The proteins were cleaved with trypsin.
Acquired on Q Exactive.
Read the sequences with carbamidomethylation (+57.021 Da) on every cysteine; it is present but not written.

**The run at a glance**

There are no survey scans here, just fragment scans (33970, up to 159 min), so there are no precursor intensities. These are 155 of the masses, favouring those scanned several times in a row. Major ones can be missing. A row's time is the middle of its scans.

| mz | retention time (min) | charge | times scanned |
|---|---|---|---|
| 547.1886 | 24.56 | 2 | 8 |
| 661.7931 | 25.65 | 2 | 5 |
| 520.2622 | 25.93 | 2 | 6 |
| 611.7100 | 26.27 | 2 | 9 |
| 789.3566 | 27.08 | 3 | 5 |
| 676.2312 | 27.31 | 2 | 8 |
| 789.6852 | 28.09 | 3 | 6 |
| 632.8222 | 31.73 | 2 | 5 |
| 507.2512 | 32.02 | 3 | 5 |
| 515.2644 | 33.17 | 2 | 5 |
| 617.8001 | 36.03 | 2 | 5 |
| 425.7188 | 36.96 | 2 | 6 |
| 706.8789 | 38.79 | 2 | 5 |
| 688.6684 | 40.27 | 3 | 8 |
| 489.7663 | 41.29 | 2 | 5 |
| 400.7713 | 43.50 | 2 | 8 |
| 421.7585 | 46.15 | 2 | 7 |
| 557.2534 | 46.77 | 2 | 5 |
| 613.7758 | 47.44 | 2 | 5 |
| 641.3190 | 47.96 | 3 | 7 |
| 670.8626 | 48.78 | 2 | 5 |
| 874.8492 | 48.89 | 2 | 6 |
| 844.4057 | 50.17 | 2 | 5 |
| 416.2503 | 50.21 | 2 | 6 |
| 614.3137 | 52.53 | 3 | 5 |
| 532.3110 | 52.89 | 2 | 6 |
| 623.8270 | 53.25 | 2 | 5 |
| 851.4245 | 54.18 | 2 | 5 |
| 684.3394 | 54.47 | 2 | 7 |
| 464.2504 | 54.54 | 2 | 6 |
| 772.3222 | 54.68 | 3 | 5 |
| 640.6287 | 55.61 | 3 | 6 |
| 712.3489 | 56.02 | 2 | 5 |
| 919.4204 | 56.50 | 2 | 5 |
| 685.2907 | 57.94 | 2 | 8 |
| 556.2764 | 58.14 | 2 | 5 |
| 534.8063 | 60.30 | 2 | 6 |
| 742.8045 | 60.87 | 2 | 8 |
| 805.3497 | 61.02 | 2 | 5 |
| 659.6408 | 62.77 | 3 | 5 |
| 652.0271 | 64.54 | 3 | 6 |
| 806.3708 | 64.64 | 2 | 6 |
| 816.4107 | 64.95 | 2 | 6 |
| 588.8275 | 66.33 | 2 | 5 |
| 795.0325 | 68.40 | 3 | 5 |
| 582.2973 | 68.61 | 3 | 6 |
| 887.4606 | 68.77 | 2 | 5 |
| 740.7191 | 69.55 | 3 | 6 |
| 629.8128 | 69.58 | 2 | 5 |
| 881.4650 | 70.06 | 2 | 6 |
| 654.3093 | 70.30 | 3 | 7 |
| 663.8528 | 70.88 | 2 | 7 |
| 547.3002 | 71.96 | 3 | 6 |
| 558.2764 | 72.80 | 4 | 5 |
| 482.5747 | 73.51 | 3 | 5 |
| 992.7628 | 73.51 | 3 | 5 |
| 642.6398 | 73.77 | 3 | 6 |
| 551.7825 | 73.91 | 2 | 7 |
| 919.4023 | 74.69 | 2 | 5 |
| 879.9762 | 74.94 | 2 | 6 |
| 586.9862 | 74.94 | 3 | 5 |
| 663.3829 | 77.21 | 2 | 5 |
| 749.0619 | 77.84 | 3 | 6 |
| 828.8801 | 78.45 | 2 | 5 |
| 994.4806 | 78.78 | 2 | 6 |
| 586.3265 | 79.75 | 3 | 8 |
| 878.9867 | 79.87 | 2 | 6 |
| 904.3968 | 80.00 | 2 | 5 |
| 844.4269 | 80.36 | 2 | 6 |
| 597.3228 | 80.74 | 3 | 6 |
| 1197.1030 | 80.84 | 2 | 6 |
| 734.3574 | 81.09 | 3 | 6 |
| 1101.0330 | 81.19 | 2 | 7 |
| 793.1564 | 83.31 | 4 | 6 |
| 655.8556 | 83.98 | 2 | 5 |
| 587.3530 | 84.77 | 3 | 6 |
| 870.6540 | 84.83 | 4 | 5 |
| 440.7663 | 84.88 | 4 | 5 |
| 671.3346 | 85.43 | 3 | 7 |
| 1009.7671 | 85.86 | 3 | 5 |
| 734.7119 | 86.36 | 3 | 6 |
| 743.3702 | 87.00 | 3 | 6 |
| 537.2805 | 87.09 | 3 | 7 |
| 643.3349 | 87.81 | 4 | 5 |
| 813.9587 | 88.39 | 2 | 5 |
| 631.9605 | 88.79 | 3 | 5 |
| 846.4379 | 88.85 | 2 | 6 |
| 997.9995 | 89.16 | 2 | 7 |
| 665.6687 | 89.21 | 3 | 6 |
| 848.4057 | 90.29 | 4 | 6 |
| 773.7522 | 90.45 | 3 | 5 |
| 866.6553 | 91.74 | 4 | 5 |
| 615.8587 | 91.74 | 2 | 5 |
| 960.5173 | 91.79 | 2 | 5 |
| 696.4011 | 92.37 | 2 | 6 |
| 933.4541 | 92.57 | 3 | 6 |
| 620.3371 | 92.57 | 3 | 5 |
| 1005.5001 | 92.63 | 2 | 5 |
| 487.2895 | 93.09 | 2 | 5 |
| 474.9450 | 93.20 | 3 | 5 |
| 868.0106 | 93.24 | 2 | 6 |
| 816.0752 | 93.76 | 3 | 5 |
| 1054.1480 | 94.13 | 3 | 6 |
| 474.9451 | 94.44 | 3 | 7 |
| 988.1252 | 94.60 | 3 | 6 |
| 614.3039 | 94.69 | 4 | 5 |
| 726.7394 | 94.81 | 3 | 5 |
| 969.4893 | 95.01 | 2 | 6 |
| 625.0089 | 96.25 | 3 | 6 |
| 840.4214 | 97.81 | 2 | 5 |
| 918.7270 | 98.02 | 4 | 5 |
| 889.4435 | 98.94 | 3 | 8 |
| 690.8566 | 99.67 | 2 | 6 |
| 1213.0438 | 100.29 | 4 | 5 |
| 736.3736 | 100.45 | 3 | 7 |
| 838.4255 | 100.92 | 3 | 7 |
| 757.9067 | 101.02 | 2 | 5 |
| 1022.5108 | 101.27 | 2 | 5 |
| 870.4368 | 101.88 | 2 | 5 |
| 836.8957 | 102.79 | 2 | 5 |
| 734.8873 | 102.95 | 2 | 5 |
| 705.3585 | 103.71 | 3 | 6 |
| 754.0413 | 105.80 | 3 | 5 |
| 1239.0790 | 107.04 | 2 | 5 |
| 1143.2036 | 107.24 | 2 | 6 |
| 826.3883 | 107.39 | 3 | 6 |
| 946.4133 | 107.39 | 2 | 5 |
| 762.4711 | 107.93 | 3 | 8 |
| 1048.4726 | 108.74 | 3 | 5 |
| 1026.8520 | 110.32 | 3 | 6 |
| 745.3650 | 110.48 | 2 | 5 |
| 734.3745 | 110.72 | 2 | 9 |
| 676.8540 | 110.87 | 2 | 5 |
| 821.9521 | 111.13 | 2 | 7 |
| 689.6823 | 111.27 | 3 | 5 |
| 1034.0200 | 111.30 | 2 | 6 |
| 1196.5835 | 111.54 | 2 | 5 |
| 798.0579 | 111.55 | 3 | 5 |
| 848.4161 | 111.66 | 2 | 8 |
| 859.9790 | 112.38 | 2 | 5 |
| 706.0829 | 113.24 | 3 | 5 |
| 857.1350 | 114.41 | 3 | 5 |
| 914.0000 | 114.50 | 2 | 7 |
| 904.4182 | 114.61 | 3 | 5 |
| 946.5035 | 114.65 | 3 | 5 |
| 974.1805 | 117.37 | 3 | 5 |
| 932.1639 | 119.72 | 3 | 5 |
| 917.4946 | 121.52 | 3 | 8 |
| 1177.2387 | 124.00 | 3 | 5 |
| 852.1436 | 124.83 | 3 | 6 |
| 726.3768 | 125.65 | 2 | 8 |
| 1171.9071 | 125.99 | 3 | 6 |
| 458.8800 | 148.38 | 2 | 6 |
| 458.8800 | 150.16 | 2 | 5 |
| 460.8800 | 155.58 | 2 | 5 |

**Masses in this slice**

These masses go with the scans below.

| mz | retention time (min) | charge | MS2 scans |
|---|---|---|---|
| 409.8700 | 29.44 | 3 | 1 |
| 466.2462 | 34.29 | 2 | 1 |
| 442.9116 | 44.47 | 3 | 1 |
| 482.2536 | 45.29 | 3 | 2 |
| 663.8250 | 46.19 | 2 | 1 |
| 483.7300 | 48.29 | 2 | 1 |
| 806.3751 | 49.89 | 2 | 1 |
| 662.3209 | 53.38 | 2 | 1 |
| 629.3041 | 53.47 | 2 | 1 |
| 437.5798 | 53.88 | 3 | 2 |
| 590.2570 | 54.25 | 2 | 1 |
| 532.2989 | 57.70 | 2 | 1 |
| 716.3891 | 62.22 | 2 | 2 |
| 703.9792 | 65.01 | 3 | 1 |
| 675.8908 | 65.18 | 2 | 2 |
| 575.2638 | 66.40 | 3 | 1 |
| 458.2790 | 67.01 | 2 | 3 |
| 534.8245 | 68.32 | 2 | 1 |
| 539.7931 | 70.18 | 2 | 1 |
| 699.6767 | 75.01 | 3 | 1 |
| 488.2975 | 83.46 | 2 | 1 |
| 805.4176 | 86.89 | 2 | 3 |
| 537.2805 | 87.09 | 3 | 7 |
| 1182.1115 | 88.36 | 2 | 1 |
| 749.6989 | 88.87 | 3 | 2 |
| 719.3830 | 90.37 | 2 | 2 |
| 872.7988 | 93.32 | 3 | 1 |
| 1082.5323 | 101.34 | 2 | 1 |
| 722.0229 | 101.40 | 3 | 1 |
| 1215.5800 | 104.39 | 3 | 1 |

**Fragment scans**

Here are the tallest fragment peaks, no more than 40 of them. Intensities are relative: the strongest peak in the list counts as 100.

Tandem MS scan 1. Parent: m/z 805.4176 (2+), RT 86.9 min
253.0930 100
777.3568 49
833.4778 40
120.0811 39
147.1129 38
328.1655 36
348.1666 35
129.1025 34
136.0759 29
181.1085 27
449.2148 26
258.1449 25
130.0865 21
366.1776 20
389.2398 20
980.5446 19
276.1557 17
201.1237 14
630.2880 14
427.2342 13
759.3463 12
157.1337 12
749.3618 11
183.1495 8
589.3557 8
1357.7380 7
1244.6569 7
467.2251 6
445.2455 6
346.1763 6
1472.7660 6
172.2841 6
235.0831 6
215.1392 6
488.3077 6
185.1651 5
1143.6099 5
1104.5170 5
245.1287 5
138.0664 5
Putative IDs: {"HDLTYFPFTVIEK": "99%"}
Annotation: imm F = 120.0811, y_1-H2O = 129.1025, y_1-NH3 = 130.0865, imm Y = 136.0759, y_1 = 147.1129, int TV = 201.1237, int LT = 215.1392, b_2-H2O = 235.0831, int FP = 245.1287, b_2 = 253.0930, y_2-H2O = 258.1449, y_2 = 276.1557, int PFT-H2O = 328.1655, int PFT = 346.1763, b_3-H2O = 348.1666, b_3 = 366.1776, y_3 = 389.2398, int PFTV = 445.2455, b_4-H2O = 449.2148, b_4 = 467.2251, y_4 = 488.3077, y_5 = 589.3557, b_5 = 630.2880, a_6 = 749.3618, b_6-H2O = 759.3463, b_6 = 777.3568, y_7 = 833.4778, y_8 = 980.5446, b_9-H2O = 1104.5170, y_9 = 1143.6099, y_10 = 1244.6569, y_11 = 1357.7380, y_12 = 1472.7660

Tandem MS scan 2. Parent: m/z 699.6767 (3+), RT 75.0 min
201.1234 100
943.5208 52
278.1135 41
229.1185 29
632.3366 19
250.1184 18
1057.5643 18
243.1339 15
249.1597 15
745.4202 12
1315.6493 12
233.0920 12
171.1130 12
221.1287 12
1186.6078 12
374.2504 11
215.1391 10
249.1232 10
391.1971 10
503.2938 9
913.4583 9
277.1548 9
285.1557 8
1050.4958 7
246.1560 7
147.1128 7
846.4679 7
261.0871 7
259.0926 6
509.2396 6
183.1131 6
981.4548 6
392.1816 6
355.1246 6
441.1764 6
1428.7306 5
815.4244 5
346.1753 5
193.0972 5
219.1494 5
Putative IDs: {"DLYNYLEENPTIEEARK": "99%"}
Annotation: y_1 = 147.1128, a_2 = 201.1234, int TI = 215.1391, b_2 = 229.1185, int LE = 243.1339, int LY-CO = 249.1597, int YN-CO = 250.1184, int EE = 259.0926, int LY = 277.1548, int YN = 278.1135, y_3 = 374.2504, int LYN = 391.1971, b_3 = 392.1816, int YNY = 441.1764, y_4 = 503.2938, y_5 = 632.3366, y_6 = 745.4202, y_7 = 846.4679, y_8 = 943.5208, y_9 = 1057.5643, y_10 = 1186.6078, y_11 = 1315.6493, y_12 = 1428.7306

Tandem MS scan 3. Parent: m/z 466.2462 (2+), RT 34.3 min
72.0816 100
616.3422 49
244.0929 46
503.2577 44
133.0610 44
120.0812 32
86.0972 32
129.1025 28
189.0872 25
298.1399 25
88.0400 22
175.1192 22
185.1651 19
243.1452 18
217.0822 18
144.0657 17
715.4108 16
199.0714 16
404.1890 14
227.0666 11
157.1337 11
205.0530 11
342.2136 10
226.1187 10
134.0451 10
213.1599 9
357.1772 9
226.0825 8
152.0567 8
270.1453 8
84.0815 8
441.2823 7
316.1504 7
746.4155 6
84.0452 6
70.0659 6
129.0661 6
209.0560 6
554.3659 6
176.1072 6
Putative IDs: {"DTVLVNDR": "99%"}
Annotation: imm V = 72.0816, imm L/I = 86.0972, a_1 = 88.0400, y_1 = 175.1192, int VL-CO = 185.1651, a_2 = 189.0872, b_2-H2O = 199.0714, int VL = 213.1599, b_2 = 217.0822, b_3-H2O = 298.1399, b_3 = 316.1504, y_3 = 404.1890, y_4 = 503.2577, y_5 = 616.3422, y_6 = 715.4108

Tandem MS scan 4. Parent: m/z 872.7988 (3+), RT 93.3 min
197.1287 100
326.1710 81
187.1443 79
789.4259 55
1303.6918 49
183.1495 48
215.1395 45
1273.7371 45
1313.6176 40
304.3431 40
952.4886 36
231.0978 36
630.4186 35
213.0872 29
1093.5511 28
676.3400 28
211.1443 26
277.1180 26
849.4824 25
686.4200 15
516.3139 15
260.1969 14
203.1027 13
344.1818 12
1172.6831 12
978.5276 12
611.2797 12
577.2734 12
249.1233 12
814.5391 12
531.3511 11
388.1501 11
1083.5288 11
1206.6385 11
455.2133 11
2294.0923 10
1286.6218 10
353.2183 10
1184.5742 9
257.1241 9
Putative IDs: no peptide assigned
A peptide near this m/z would explain some peaks: SRGFEVLYMTEPIDEYAVQQLK [z=3] - y_2 = 260.1969, y_4 = 516.3139, b_5 = 577.2734, b_6 = 676.3400, y_6 = 686.4200, b_7 = 789.4259, y_7 = 849.4824, b_8 = 952.4886, y_8 = 978.5276, b_9 = 1083.5288, y_9 = 1093.5511, b_10 = 1184.5742, y_10 = 1206.6385, y_11 = 1303.6918, b_11 = 1313.6176

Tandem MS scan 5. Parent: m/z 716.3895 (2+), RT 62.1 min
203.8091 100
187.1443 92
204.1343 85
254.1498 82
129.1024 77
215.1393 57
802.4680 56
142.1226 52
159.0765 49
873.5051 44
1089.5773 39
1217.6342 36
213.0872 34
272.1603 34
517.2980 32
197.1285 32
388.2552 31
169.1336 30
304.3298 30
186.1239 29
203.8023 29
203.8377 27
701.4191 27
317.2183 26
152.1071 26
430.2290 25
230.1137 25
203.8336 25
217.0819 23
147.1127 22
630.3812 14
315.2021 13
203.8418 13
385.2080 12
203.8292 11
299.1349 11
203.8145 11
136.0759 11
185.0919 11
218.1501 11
Putative IDs: {"LTGASEATAIEAIGK": "99%"}
Annotation: y_1-H2O = 129.1024, y_1 = 147.1127, int TG = 159.0765, y_2-H2O = 186.1239, a_2 = 187.1443, b_2-H2O = 197.1285, y_2 = 204.1343, b_2 = 215.1393, int SE = 217.0819, int TGA = 230.1137, b_3-H2O = 254.1498, b_3 = 272.1603, y_3 = 317.2183, int AIEA = 385.2080, y_4 = 388.2552, b_5 = 430.2290, y_5 = 517.2980, y_6 = 630.3812, y_7 = 701.4191, y_8 = 802.4680, y_9 = 873.5051, y_11 = 1089.5773, y_13 = 1217.6342

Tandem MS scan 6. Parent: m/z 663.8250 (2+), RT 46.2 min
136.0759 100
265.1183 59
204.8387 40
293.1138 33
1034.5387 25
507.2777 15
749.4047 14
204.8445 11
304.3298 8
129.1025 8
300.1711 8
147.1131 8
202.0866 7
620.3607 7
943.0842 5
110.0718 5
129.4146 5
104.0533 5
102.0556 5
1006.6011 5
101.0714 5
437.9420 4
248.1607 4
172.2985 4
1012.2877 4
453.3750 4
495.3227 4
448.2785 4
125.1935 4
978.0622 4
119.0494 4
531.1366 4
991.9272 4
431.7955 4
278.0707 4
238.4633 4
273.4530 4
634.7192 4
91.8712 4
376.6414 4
Putative IDs: {"YEADVEITGTTK": "99%"}
Annotation: imm E = 102.0556, y_1-H2O = 129.1025, imm Y = 136.0759, y_1 = 147.1131, y_2 = 248.1607, a_2 = 265.1183, b_2 = 293.1138, y_5 = 507.2777, y_6 = 620.3607, y_7 = 749.4047, y_10 = 1034.5387

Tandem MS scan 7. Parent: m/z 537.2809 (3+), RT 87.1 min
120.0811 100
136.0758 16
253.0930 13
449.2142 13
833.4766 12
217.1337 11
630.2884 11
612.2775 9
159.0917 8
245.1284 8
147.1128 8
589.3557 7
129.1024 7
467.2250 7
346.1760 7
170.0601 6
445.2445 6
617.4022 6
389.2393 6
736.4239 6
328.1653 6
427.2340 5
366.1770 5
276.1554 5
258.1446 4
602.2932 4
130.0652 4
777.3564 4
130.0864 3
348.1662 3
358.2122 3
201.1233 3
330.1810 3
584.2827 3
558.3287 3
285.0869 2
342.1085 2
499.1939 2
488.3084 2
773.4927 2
Same neutral mass as scan 1, in a different charge state and at about the same time. The peaks in common include scan 1's b_5, b_6, y_1, y_2, y_3, y_4, y_5 and y_7.
Putative IDs: {"HDLTYFPFTVIEK": "99%"}
Annotation: imm F = 120.0811, y_1-H2O = 129.1024, y_1-NH3 = 130.0864, imm Y = 136.0758, y_1 = 147.1128, int TV = 201.1233, int FP-CO = 217.1337, int FP = 245.1284, b_2 = 253.0930, y_2-H2O = 258.1446, y_2 = 276.1554, int PFT-H2O = 328.1653, int PFT = 346.1760, b_3-H2O = 348.1662, b_3 = 366.1770, y_3 = 389.2393, int PFTV = 445.2445, b_4-H2O = 449.2142, b_4 = 467.2250, y_4 = 488.3084, int PFTVI = 558.3287, y_5 = 589.3557, b_10-H2O 2+ = 602.2932, b_5-H2O = 612.2775, b_5 = 630.2884, y_6 = 736.4239, b_6 = 777.3564, y_7 = 833.4766

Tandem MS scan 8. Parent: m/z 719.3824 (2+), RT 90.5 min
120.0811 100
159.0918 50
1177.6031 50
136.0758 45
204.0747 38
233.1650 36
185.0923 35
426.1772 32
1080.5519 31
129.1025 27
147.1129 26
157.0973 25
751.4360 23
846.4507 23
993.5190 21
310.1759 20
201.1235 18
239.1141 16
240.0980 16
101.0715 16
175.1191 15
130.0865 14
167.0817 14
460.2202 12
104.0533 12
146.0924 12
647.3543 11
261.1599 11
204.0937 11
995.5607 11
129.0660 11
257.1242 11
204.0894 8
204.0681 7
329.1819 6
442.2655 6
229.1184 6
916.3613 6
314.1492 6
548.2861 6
Putative IDs: unknown

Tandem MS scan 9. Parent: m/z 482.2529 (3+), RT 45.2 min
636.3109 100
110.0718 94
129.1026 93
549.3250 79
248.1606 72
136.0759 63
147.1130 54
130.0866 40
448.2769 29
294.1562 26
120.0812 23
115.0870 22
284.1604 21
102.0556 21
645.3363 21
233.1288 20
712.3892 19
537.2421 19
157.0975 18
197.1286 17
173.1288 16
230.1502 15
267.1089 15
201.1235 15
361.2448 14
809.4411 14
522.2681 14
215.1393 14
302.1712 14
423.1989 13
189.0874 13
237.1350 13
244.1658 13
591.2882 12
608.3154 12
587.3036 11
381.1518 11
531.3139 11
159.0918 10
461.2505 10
Putative IDs: {"VGVHENPYTSLTK": "99%"}
Annotation: imm E = 102.0556, imm H = 110.0718, a_2 = 129.1026, y_1-NH3 = 130.0866, imm Y = 136.0759, y_1 = 147.1130, b_2 = 157.0975, int SL-CO = 173.1288, int TS = 189.0874, int LT-H2O = 197.1286, int SL = 201.1235, int LT = 215.1393, y_2-H2O = 230.1502, int VH = 237.1350, y_2 = 248.1606, int HE = 267.1089, int TSL-H2O = 284.1604, int GVH = 294.1562, int TSL = 302.1712, y_3 = 361.2448, int HEN = 381.1518, int GVHE = 423.1989, y_4 = 448.2769, b_5 = 522.2681, y_5-H2O = 531.3139, y_5 = 549.3250, a_6 = 608.3154, b_6 = 636.3109, y_6 = 712.3892, y_7 = 809.4411

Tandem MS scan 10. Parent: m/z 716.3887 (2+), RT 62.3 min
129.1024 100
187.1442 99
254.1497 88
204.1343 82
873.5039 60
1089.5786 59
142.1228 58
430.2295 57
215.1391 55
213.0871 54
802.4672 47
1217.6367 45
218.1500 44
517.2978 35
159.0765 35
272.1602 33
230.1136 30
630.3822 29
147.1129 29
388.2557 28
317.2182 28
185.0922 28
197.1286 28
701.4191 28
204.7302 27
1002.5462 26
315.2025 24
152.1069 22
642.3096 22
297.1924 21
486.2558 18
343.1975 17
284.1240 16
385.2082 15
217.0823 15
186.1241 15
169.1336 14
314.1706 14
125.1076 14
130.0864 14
The same precursor as scan 5 and at about the same time. Recurring here: that scan's y_4, y_5, y_6, y_7, y_8, y_9, y_11 and y_13.
Putative IDs: {"LTGASEATAIEAIGK": "99%"}
Annotation: y_1-H2O = 129.1024, y_1-NH3 = 130.0864, y_1 = 147.1129, int TG = 159.0765, y_2-H2O = 186.1241, a_2 = 187.1442, b_2-H2O = 197.1286, y_2 = 204.1343, b_2 = 215.1391, int SE = 217.0823, int TGA = 230.1136, b_3-H2O = 254.1497, b_3 = 272.1602, int AIE = 314.1706, a_4 = 315.2025, y_3 = 317.2182, b_4 = 343.1975, int AIEA = 385.2082, y_4 = 388.2557, b_5 = 430.2295, y_5 = 517.2978, y_6 = 630.3822, y_7 = 701.4191, y_8 = 802.4672, y_9 = 873.5039, y_10 = 1002.5462, y_11 = 1089.5786, y_13 = 1217.6367

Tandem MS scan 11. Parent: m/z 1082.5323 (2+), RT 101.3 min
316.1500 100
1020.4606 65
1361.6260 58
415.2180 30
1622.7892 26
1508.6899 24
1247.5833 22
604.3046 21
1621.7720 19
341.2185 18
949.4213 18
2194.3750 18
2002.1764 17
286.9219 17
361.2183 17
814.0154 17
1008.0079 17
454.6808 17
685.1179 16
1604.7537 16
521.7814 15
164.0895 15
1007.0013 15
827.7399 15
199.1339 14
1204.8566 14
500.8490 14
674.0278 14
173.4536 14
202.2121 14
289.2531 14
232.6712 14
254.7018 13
Putative IDs: {"SDLVQLFNNLATDEQDSVR": "99%"}
Annotation: b_3 = 316.1500, int LVQ = 341.2185, y_3 = 361.2183, b_4 = 415.2180, y_5 = 604.3046, y_8 = 949.4213, y_9 = 1020.4606, y_11 = 1247.5833, y_12 = 1361.6260, y_13 = 1508.6899, y_14-NH3 = 1604.7537, y_14 = 1621.7720, y_14 isotope = 1622.7892

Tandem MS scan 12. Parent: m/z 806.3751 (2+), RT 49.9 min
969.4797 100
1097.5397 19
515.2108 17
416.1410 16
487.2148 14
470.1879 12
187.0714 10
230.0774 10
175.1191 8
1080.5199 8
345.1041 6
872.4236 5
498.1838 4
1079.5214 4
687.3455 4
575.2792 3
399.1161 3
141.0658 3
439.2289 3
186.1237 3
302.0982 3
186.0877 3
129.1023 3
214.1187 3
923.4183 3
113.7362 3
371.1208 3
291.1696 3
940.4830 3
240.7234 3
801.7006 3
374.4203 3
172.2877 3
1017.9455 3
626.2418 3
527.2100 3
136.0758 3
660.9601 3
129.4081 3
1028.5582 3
Putative IDs: {"ADDNVQPGQTFTYR": "99%"}
Annotation: imm Y = 136.0758, y_1 = 175.1191, int GQ = 186.0877, int NV-CO = 186.1237, b_2 = 187.0714, int NV = 214.1187, int DN = 230.0774, b_3 = 302.0982, int DDN = 345.1041, b_4-NH3 = 399.1161, b_4 = 416.1410, y_3 = 439.2289, a_5 = 487.2148, b_5-NH3 = 498.1838, b_5 = 515.2108, b_6-NH3 = 626.2418, y_5 = 687.3455, y_7 = 872.4236, y_8 = 969.4797, y_9-H2O = 1079.5214, y_9-NH3 = 1080.5199, y_9 = 1097.5397

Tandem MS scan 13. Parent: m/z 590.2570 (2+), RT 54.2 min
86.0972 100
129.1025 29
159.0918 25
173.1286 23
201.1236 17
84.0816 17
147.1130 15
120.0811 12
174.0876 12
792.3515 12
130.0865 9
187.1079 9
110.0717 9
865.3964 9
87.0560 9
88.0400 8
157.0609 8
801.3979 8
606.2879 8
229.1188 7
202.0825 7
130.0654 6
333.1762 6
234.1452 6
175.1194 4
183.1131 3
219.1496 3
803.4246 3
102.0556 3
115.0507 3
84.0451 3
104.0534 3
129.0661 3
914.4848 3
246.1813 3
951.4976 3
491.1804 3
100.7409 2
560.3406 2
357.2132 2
Putative IDs: {"NSWGESWGEK": "85%"}
Annotation: imm E-H2O = 84.0451, imm K-NH3 = 84.0816, a_1 = 87.0560, imm E = 102.0556, y_1-H2O = 129.1025, y_1-NH3 = 130.0865, y_1 = 147.1130, imm W = 159.0918, a_2 = 174.0876, b_2 = 202.0825, y_3 = 333.1762, y_5 = 606.2879, y_7 = 792.3515

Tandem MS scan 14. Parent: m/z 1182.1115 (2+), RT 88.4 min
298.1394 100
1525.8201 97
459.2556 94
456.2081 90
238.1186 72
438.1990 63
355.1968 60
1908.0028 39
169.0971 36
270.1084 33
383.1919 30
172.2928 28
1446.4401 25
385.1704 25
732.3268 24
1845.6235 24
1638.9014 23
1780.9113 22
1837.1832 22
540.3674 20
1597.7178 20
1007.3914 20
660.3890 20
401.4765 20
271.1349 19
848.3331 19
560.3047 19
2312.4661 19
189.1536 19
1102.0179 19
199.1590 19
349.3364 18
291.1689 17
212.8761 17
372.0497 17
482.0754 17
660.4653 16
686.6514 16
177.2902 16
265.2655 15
Putative IDs: {"PAESAPGDIPDGLLNGVLSTPSGAK": "90%"}
Annotation: b_2 = 169.0971, int PGD = 270.1084, b_3 = 298.1394, int PGDI = 383.1919, b_4 = 385.1704, b_5-H2O = 438.1990, b_5 = 456.2081, y_5 = 459.2556, y_6 = 560.3047, y_16 = 1525.8201, y_17 = 1638.9014, y_20 = 1908.0028

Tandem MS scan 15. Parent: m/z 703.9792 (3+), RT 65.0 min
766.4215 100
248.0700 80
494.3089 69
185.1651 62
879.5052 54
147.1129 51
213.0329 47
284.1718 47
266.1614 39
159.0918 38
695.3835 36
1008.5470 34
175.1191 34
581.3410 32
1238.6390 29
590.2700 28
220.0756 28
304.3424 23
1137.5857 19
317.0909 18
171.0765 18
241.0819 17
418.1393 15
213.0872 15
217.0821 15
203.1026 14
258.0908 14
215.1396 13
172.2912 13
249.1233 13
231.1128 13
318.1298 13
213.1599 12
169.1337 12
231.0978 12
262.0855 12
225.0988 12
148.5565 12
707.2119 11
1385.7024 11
Putative IDs: {"SCCTSEFTEELANSPIHK": "99%"}
Annotation: y_1 = 147.1129, int TE-CO = 203.1026, int TE-H2O = 213.0872, int SE = 217.0821, a_2 = 220.0756, int TE = 231.0978, int FT-H2O = 231.1128, b_2 = 248.0700, int FT = 249.1233, int CT = 262.0855, y_2-H2O = 266.1614, y_2 = 284.1718, int TSE = 318.1298, y_4 = 494.3089, y_5 = 581.3410, y_6 = 695.3835, b_6-H2O = 707.2119, y_7 = 766.4215, y_8 = 879.5052, y_9 = 1008.5470, y_10 = 1137.5857, y_11 = 1238.6390, y_12 = 1385.7024

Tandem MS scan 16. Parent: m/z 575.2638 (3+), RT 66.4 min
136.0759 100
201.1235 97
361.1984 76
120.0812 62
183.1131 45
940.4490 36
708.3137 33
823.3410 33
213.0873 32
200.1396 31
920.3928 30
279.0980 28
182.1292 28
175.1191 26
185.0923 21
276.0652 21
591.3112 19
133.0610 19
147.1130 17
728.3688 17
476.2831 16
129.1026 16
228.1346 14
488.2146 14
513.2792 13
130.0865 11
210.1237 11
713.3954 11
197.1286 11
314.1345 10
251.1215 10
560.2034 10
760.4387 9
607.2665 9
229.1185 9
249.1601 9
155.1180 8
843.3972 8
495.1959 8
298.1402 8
Putative IDs: {"QVYDMFPDHDLTSR": "99%"}
Annotation: imm F = 120.0812, imm Y = 136.0759, y_1 = 175.1191, a_2 = 200.1396, b_2-H2O = 210.1237, b_2 = 228.1346, y_4 = 476.2831, b_4-H2O = 488.2146, y_5 = 591.3112, y_6 = 728.3688, y_7 = 843.3972, y_8 = 940.4490

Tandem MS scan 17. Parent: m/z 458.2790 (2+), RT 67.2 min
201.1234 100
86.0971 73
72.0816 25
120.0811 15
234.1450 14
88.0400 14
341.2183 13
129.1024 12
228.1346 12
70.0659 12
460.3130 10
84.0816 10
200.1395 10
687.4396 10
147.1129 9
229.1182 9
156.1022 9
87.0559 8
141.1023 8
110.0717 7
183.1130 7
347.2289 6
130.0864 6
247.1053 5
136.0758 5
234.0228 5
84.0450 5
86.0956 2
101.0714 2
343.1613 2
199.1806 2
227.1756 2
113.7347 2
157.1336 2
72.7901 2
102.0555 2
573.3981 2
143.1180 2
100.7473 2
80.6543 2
Putative IDs: {"DINILLSK": "99%"}
Annotation: imm K-NH3 = 84.0816, imm L/I = 86.0971, imm N = 87.0559, a_1 = 88.0400, y_1-H2O = 129.1024, y_1-NH3 = 130.0864, y_1 = 147.1129, int IL-CO = 199.1806, int IN-CO = 200.1395, a_2 = 201.1234, int IL = 227.1756, int IN = 228.1346, b_2 = 229.1182, y_2 = 234.1450, int INI = 341.2183, b_3 = 343.1613, y_3 = 347.2289, y_4 = 460.3130, y_5 = 573.3981, y_6 = 687.4396

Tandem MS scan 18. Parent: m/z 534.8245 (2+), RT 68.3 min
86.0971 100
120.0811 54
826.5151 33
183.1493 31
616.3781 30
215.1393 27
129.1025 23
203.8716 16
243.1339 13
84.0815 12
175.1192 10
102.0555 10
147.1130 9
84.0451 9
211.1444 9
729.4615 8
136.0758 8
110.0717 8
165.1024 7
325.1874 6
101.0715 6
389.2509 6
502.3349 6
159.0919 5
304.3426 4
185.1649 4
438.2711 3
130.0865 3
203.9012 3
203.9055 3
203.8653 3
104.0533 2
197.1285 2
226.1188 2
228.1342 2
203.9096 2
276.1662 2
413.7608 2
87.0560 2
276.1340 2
Putative IDs: {"LEPINIITR": "99%"}
Annotation: imm E-H2O = 84.0451, imm L/I = 86.0971, imm N = 87.0560, imm E = 102.0555, y_1 = 175.1192, int PI-CO = 183.1493, int PI = 211.1444, a_2 = 215.1393, int IN = 228.1342, b_2 = 243.1339, y_2 = 276.1662, int PIN = 325.1874, y_3 = 389.2509, y_7 2+ = 413.7608, int PINI = 438.2711, y_4 = 502.3349, y_5 = 616.3781, y_6 = 729.4615, y_7 = 826.5151

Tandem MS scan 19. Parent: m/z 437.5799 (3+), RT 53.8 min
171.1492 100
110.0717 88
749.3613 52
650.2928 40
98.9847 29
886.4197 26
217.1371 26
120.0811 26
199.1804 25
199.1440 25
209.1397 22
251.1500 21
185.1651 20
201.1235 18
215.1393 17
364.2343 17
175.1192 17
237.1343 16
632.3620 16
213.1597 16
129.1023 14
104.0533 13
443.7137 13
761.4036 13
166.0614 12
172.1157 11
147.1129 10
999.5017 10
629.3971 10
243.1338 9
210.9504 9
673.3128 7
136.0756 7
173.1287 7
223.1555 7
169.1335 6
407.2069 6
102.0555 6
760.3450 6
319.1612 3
Putative IDs: {"VVIIHVNEMTR": "99%"}
Annotation: imm E = 102.0555, imm M = 104.0533, imm H = 110.0717, a_2 = 171.1492, y_1 = 175.1192, int VI-CO = 185.1651, b_2 = 199.1440, int HV-CO = 209.1397, int VI = 213.1597, int IH-CO = 223.1555, int HV = 237.1343, int IH = 251.1500, int IIH = 364.2343, y_3 = 407.2069, y_7 2+ = 443.7137, y_5 = 650.2928, y_6 = 749.3613, y_7 = 886.4197, y_8 = 999.5017

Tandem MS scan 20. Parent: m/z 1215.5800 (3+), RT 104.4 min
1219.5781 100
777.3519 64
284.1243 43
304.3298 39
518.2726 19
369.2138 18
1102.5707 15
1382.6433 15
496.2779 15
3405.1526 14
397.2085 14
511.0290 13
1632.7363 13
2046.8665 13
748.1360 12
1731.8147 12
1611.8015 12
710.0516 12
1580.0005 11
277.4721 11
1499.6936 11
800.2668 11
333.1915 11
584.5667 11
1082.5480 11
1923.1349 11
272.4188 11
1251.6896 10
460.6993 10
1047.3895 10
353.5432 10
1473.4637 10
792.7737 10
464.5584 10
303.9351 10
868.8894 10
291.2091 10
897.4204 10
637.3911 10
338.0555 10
Putative IDs: {"YVSMGVLSDGSSYGIPEGIVYSYPMTIGSDGQWK at M+1": "60%"}
Annotation: int PEG = 284.1243, y_2 = 333.1915, int GIPE = 397.2085, int PEGIV = 496.2779, y_4 = 518.2726, y_7 = 777.3519, y_11 = 1219.5781, y_12 = 1382.6433, y_14 = 1632.7363, y_15 = 1731.8147

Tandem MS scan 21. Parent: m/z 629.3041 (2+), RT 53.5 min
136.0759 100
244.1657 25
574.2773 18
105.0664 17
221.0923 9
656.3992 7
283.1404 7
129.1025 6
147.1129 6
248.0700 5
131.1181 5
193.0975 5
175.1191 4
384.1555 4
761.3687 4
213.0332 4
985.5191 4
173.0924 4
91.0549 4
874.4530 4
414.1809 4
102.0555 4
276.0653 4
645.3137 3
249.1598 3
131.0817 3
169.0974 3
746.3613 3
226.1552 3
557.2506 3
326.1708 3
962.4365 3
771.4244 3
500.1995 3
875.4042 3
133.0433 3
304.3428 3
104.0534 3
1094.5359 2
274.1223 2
Putative IDs: {"YGYLDDSTVPK": "99%"}
Annotation: y_1-H2O = 129.1025, imm Y = 136.0759, y_1 = 147.1129, a_2 = 193.0975, b_2 = 221.0923, y_2-H2O = 226.1552, y_2 = 244.1657, b_3 = 384.1555, y_7 = 761.3687, y_8 = 874.4530, y_10 = 1094.5359
Probably co-isolated: SCPANMVYSETAPACAR [z=3] - y_1 = 175.1191, b_2 = 248.0700, y_5 = 574.2773, y_6 = 645.3137, y_7 = 746.3613, y_8 = 875.4042, y_9 = 962.4365

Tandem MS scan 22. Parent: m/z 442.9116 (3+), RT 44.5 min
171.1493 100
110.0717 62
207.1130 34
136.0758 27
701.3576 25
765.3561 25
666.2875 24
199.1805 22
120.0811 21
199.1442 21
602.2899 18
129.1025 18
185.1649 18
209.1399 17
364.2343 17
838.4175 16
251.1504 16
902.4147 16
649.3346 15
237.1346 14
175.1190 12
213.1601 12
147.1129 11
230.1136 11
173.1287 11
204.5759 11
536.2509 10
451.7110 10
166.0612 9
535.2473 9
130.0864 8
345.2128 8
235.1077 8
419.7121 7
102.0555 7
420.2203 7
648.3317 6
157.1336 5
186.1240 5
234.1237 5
Against scan 19, the neutral mass is about 16.00 Da heavier. Shared peaks include that scan's b_2 and y_1. Shifted by that mass, divided by the ion's charge: that scan's y_5 to 666.2875, y_6 to 765.3561, y_7 to 902.4147, y_7 2+ to 451.7110.
Putative IDs: {"VVIIHVNEM[Oxidation]TR": "99%"}
Annotation: imm E = 102.0555, imm H = 110.0717, a_2 = 171.1493, y_1 = 175.1190, b_2 = 199.1442, int IIH = 364.2343, y_7-CH4SO 2+ = 419.7121, y_7 2+ = 451.7110, y_5-CH4SO = 602.2899, y_5 = 666.2875, y_6-CH4SO = 701.3576, y_6 = 765.3561, y_7-CH4SO = 838.4175, y_7 = 902.4147

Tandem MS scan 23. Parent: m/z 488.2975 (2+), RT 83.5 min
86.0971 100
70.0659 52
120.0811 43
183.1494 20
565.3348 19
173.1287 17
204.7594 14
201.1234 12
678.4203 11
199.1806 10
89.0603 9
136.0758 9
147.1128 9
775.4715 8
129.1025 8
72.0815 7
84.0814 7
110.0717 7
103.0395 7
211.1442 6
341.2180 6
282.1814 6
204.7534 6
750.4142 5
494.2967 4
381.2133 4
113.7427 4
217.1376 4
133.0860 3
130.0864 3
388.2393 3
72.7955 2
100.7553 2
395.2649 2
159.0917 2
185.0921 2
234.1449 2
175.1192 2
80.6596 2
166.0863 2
Putative IDs: {"ISPLALFSK": "99%"}
Annotation: imm P = 70.0659, imm K-NH3 = 84.0814, imm L/I = 86.0971, imm F = 120.0811, y_1-H2O = 129.1025, y_1-NH3 = 130.0864, y_1 = 147.1128, a_2 = 173.1287, int PL-CO = 183.1494, int SP = 185.0921, b_2 = 201.1234, int PL = 211.1442, y_2 = 234.1449, int PLA = 282.1814, y_3 = 381.2133, y_7 2+ = 388.2393, int PLAL = 395.2649, y_4 = 494.2967, y_5 = 565.3348, y_6 = 678.4203, y_7 = 775.4715

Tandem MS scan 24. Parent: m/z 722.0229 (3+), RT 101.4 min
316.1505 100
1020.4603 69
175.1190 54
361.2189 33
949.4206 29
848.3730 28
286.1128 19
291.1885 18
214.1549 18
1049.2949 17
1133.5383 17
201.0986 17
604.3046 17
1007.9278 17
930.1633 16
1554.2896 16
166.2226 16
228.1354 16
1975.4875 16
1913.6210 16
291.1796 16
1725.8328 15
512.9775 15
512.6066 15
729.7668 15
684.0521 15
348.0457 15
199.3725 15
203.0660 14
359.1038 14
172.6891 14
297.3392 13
Same neutral mass as scan 11, at another charge and at about the same time. Recurring here: that scan's b_3, y_3, y_5, y_8 and y_9.
Putative IDs: {"SDLVQLFNNLATDEQDSVR": "99%"}
Annotation: y_1 = 175.1190, b_2 = 203.0660, int VQ = 228.1354, b_3 = 316.1505, y_3 = 361.2189, y_5 = 604.3046, y_7 = 848.3730, y_8 = 949.4206, y_9 = 1020.4603, y_10 = 1133.5383

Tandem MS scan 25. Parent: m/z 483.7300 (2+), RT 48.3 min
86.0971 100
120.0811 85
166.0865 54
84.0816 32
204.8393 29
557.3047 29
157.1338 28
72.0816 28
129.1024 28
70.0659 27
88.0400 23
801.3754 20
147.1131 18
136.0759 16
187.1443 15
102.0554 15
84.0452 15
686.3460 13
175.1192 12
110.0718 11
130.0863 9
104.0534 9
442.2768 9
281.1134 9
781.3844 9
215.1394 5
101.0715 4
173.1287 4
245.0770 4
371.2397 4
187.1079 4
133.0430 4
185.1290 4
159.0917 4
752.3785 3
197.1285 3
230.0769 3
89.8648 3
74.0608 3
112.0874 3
Putative IDs: {"RTIADEDF": "98%"}
Annotation: imm T = 74.0608, imm E-H2O = 84.0452, imm L/I = 86.0971, imm D = 88.0400, imm E = 102.0554, imm R-NH3 = 112.0874, imm F = 120.0811, int IA-CO = 157.1338, y_1 = 166.0865, int IA = 185.1290, int TI-CO = 187.1443, int TI-H2O = 197.1285, int TI = 215.1394, int DE = 245.0770, y_2 = 281.1134, b_3 = 371.2397, b_4 = 442.2768, b_5 = 557.3047, b_6 = 686.3460, b_7 = 801.3754

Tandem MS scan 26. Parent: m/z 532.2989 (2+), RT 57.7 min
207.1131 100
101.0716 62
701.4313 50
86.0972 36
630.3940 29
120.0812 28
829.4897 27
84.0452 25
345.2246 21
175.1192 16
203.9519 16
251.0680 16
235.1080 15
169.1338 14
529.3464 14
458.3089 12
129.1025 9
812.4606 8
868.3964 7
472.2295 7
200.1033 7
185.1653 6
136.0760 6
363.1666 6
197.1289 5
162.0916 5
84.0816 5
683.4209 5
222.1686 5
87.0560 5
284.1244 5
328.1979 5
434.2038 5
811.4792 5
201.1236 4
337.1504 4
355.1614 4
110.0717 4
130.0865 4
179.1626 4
Putative IDs: {"SFQATAIGIR": "99%"}
Annotation: imm Q-NH3 = 84.0452, imm L/I = 86.0972, imm Q = 101.0716, imm F = 120.0812, y_1 = 175.1192, int QA = 200.1033, a_2 = 207.1131, b_2 = 235.1080, y_3-NH3 = 328.1979, y_3 = 345.2246, b_3 = 363.1666, b_4 = 434.2038, y_4 = 458.3089, y_5 = 529.3464, y_6 = 630.3940, y_7-H2O = 683.4209, y_7 = 701.4313, y_8-H2O = 811.4792, y_8-NH3 = 812.4606, y_8 = 829.4897

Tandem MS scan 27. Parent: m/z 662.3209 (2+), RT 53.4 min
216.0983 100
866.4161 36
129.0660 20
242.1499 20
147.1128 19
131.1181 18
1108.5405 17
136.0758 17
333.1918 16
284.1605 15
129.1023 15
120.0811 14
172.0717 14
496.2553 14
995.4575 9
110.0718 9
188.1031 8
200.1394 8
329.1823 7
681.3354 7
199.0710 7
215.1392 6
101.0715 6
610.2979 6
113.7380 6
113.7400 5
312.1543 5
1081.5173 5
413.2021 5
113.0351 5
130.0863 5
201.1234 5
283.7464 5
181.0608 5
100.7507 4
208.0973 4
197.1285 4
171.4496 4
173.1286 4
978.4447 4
Putative IDs: {"TNLEGQANYWK": "99%"}
Annotation: imm Q = 101.0715, y_1-H2O = 129.1023, y_1-NH3 = 130.0863, imm Y = 136.0758, y_1 = 147.1128, a_2 = 188.1031, b_2-NH3 = 199.0710, b_2 = 216.0983, b_3-NH3 = 312.1543, b_3 = 329.1823, y_2 = 333.1918, y_3 = 496.2553, y_4 = 610.2979, y_5 = 681.3354, y_7 = 866.4161, y_8 = 995.4575, y_9 = 1108.5405

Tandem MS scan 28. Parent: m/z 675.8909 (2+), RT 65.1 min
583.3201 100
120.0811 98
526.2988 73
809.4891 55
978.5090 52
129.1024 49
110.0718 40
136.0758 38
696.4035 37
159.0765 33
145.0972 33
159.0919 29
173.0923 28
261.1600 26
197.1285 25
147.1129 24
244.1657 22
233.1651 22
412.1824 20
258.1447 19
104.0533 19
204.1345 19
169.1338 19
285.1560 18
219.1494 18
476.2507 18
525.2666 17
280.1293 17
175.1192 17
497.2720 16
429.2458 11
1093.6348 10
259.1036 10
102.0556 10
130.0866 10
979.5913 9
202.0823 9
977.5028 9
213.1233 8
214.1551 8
Putative IDs: {"TGVNGILLGPPGAGK": "99%"}
Annotation: y_1-H2O = 129.1024, y_1-NH3 = 130.0866, y_1 = 147.1129, b_2 = 159.0765, y_2 = 204.1345, b_3 = 258.1447, int NGI = 285.1560, b_5-NH3 = 412.1824, y_5 = 429.2458, b_6-NH3 = 525.2666, y_6 = 526.2988, y_7 = 583.3201, y_8 = 696.4035, y_9 = 809.4891, y_11 = 979.5913, y_12 = 1093.6348

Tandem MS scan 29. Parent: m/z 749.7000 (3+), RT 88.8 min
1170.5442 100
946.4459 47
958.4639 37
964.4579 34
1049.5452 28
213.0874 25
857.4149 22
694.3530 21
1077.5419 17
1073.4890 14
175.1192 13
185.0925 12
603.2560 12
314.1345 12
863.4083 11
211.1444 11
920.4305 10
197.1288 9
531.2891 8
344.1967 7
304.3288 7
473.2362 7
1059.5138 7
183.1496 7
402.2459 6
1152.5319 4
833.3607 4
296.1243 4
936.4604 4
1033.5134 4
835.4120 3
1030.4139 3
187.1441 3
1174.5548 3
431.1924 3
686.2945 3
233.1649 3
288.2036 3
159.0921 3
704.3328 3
Putative IDs: {"ERGMEFLTIPDTYYENLR": "99%"}
Annotation: y_1 = 175.1192, int IP-CO = 183.1496, int PD-CO = 185.0925, int IP = 211.1444, int PD = 213.0874, y_2 = 288.2036, int PDT-H2O = 296.1243, int PDT = 314.1345, y_3 = 402.2459, y_4 = 531.2891, b_5 = 603.2560, y_5 = 694.3530, a_7 = 835.4120, y_6 = 857.4149, b_7 = 863.4083, a_8 = 936.4604, b_8-H2O = 946.4459, y_7 = 958.4639, b_8 = 964.4579, a_9 = 1049.5452, y_17 2+ = 1059.5138, y_8 = 1073.4890, b_9 = 1077.5419, y_9-H2O = 1152.5319, y_9 = 1170.5442

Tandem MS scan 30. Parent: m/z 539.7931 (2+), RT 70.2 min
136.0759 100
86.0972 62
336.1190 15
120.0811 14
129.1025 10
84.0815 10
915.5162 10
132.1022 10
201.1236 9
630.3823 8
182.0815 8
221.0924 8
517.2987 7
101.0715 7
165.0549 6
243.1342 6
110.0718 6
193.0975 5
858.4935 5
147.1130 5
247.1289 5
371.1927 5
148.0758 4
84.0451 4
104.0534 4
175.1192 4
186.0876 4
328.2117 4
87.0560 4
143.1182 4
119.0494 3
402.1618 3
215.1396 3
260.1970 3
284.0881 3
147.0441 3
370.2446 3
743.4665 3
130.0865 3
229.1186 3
Putative IDs: {"YGDLLEQLK": "99%"}
Annotation: imm E-H2O = 84.0451, imm K-NH3 = 84.0815, imm L/I = 86.0972, imm Q = 101.0715, y_1-H2O = 129.1025, y_1-NH3 = 130.0865, imm Y = 136.0759, y_1 = 147.1130, a_2 = 193.0975, int DL-CO = 201.1236, int LE-CO = 215.1396, b_2 = 221.0924, int DL = 229.1186, int LE = 243.1342, y_2 = 260.1970, b_3 = 336.1190, y_3-H2O = 370.2446, int LEQ = 371.1927, y_4 = 517.2987, y_5 = 630.3823, y_6 = 743.4665, y_7 = 858.4935, y_8 = 915.5162

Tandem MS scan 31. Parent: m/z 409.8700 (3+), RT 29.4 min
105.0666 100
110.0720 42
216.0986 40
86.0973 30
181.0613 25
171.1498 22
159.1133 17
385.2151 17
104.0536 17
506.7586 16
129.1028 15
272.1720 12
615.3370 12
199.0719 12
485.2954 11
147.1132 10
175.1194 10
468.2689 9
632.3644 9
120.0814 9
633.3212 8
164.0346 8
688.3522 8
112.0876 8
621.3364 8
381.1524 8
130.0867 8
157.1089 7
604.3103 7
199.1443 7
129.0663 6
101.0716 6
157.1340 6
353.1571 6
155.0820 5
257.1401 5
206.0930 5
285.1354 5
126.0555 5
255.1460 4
Putative IDs: {"SQAGDHFGRPR": "99%"}
Annotation: imm Q = 101.0716, imm H = 110.0720, imm R-NH3 = 112.0876, imm F = 120.0814, y_1-H2O = 157.1089, y_1 = 175.1194, b_2-NH3 = 199.0719, b_2 = 216.0986, y_2-NH3 = 255.1460, y_2 = 272.1720, int AGDH = 381.1524, y_6 2+ = 385.2151, y_4-NH3 = 468.2689, y_4 = 485.2954, y_9 2+ = 506.7586, y_5-NH3 = 615.3370, y_5 = 632.3644

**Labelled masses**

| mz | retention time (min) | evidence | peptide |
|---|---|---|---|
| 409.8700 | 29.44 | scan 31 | SQAGDHFGRPR |
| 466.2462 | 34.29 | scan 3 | DTVLVNDR |
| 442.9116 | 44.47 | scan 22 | VVIIHVNEM[Oxidation]TR |
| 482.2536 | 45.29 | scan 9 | VGVHENPYTSLTK |
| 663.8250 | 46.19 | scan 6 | YEADVEITGTTK |
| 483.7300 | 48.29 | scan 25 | RTIADEDF |
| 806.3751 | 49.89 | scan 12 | ADDNVQPGQTFTYR |
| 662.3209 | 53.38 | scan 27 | TNLEGQANYWK |
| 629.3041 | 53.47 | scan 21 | YGYLDDSTVPK |
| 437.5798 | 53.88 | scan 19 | VVIIHVNEMTR |
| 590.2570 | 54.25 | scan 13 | NSWGESWGEK |
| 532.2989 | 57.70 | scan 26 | SFQATAIGIR |
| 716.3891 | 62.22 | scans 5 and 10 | LTGASEATAIEAIGK |
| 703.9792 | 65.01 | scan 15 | SCCTSEFTEELANSPIHK |
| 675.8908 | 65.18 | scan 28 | TGVNGILLGPPGAGK |
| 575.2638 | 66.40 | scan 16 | QVYDMFPDHDLTSR |
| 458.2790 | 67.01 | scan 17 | DINILLSK |
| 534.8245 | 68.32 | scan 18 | LEPINIITR |
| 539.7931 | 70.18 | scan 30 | YGDLLEQLK |
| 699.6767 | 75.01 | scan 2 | DLYNYLEENPTIEEARK |
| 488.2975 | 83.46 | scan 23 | ISPLALFSK |
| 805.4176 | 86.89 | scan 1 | HDLTYFPFTVIEK |
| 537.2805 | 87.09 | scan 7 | HDLTYFPFTVIEK |
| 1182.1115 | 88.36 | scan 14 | PAESAPGDIPDGLLNGVLSTPSGAK |
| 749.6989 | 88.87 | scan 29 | ERGMEFLTIPDTYYENLR |
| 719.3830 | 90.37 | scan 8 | unknown |
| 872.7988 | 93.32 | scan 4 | unknown |
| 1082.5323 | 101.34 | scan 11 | SDLVQLFNNLATDEQDSVR |
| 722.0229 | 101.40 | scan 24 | SDLVQLFNNLATDEQDSVR |
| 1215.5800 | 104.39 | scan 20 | YVSMGVLSDGSSYGIPEGIVYSYPMTIGSDGQWK at M+1 (uncertain) |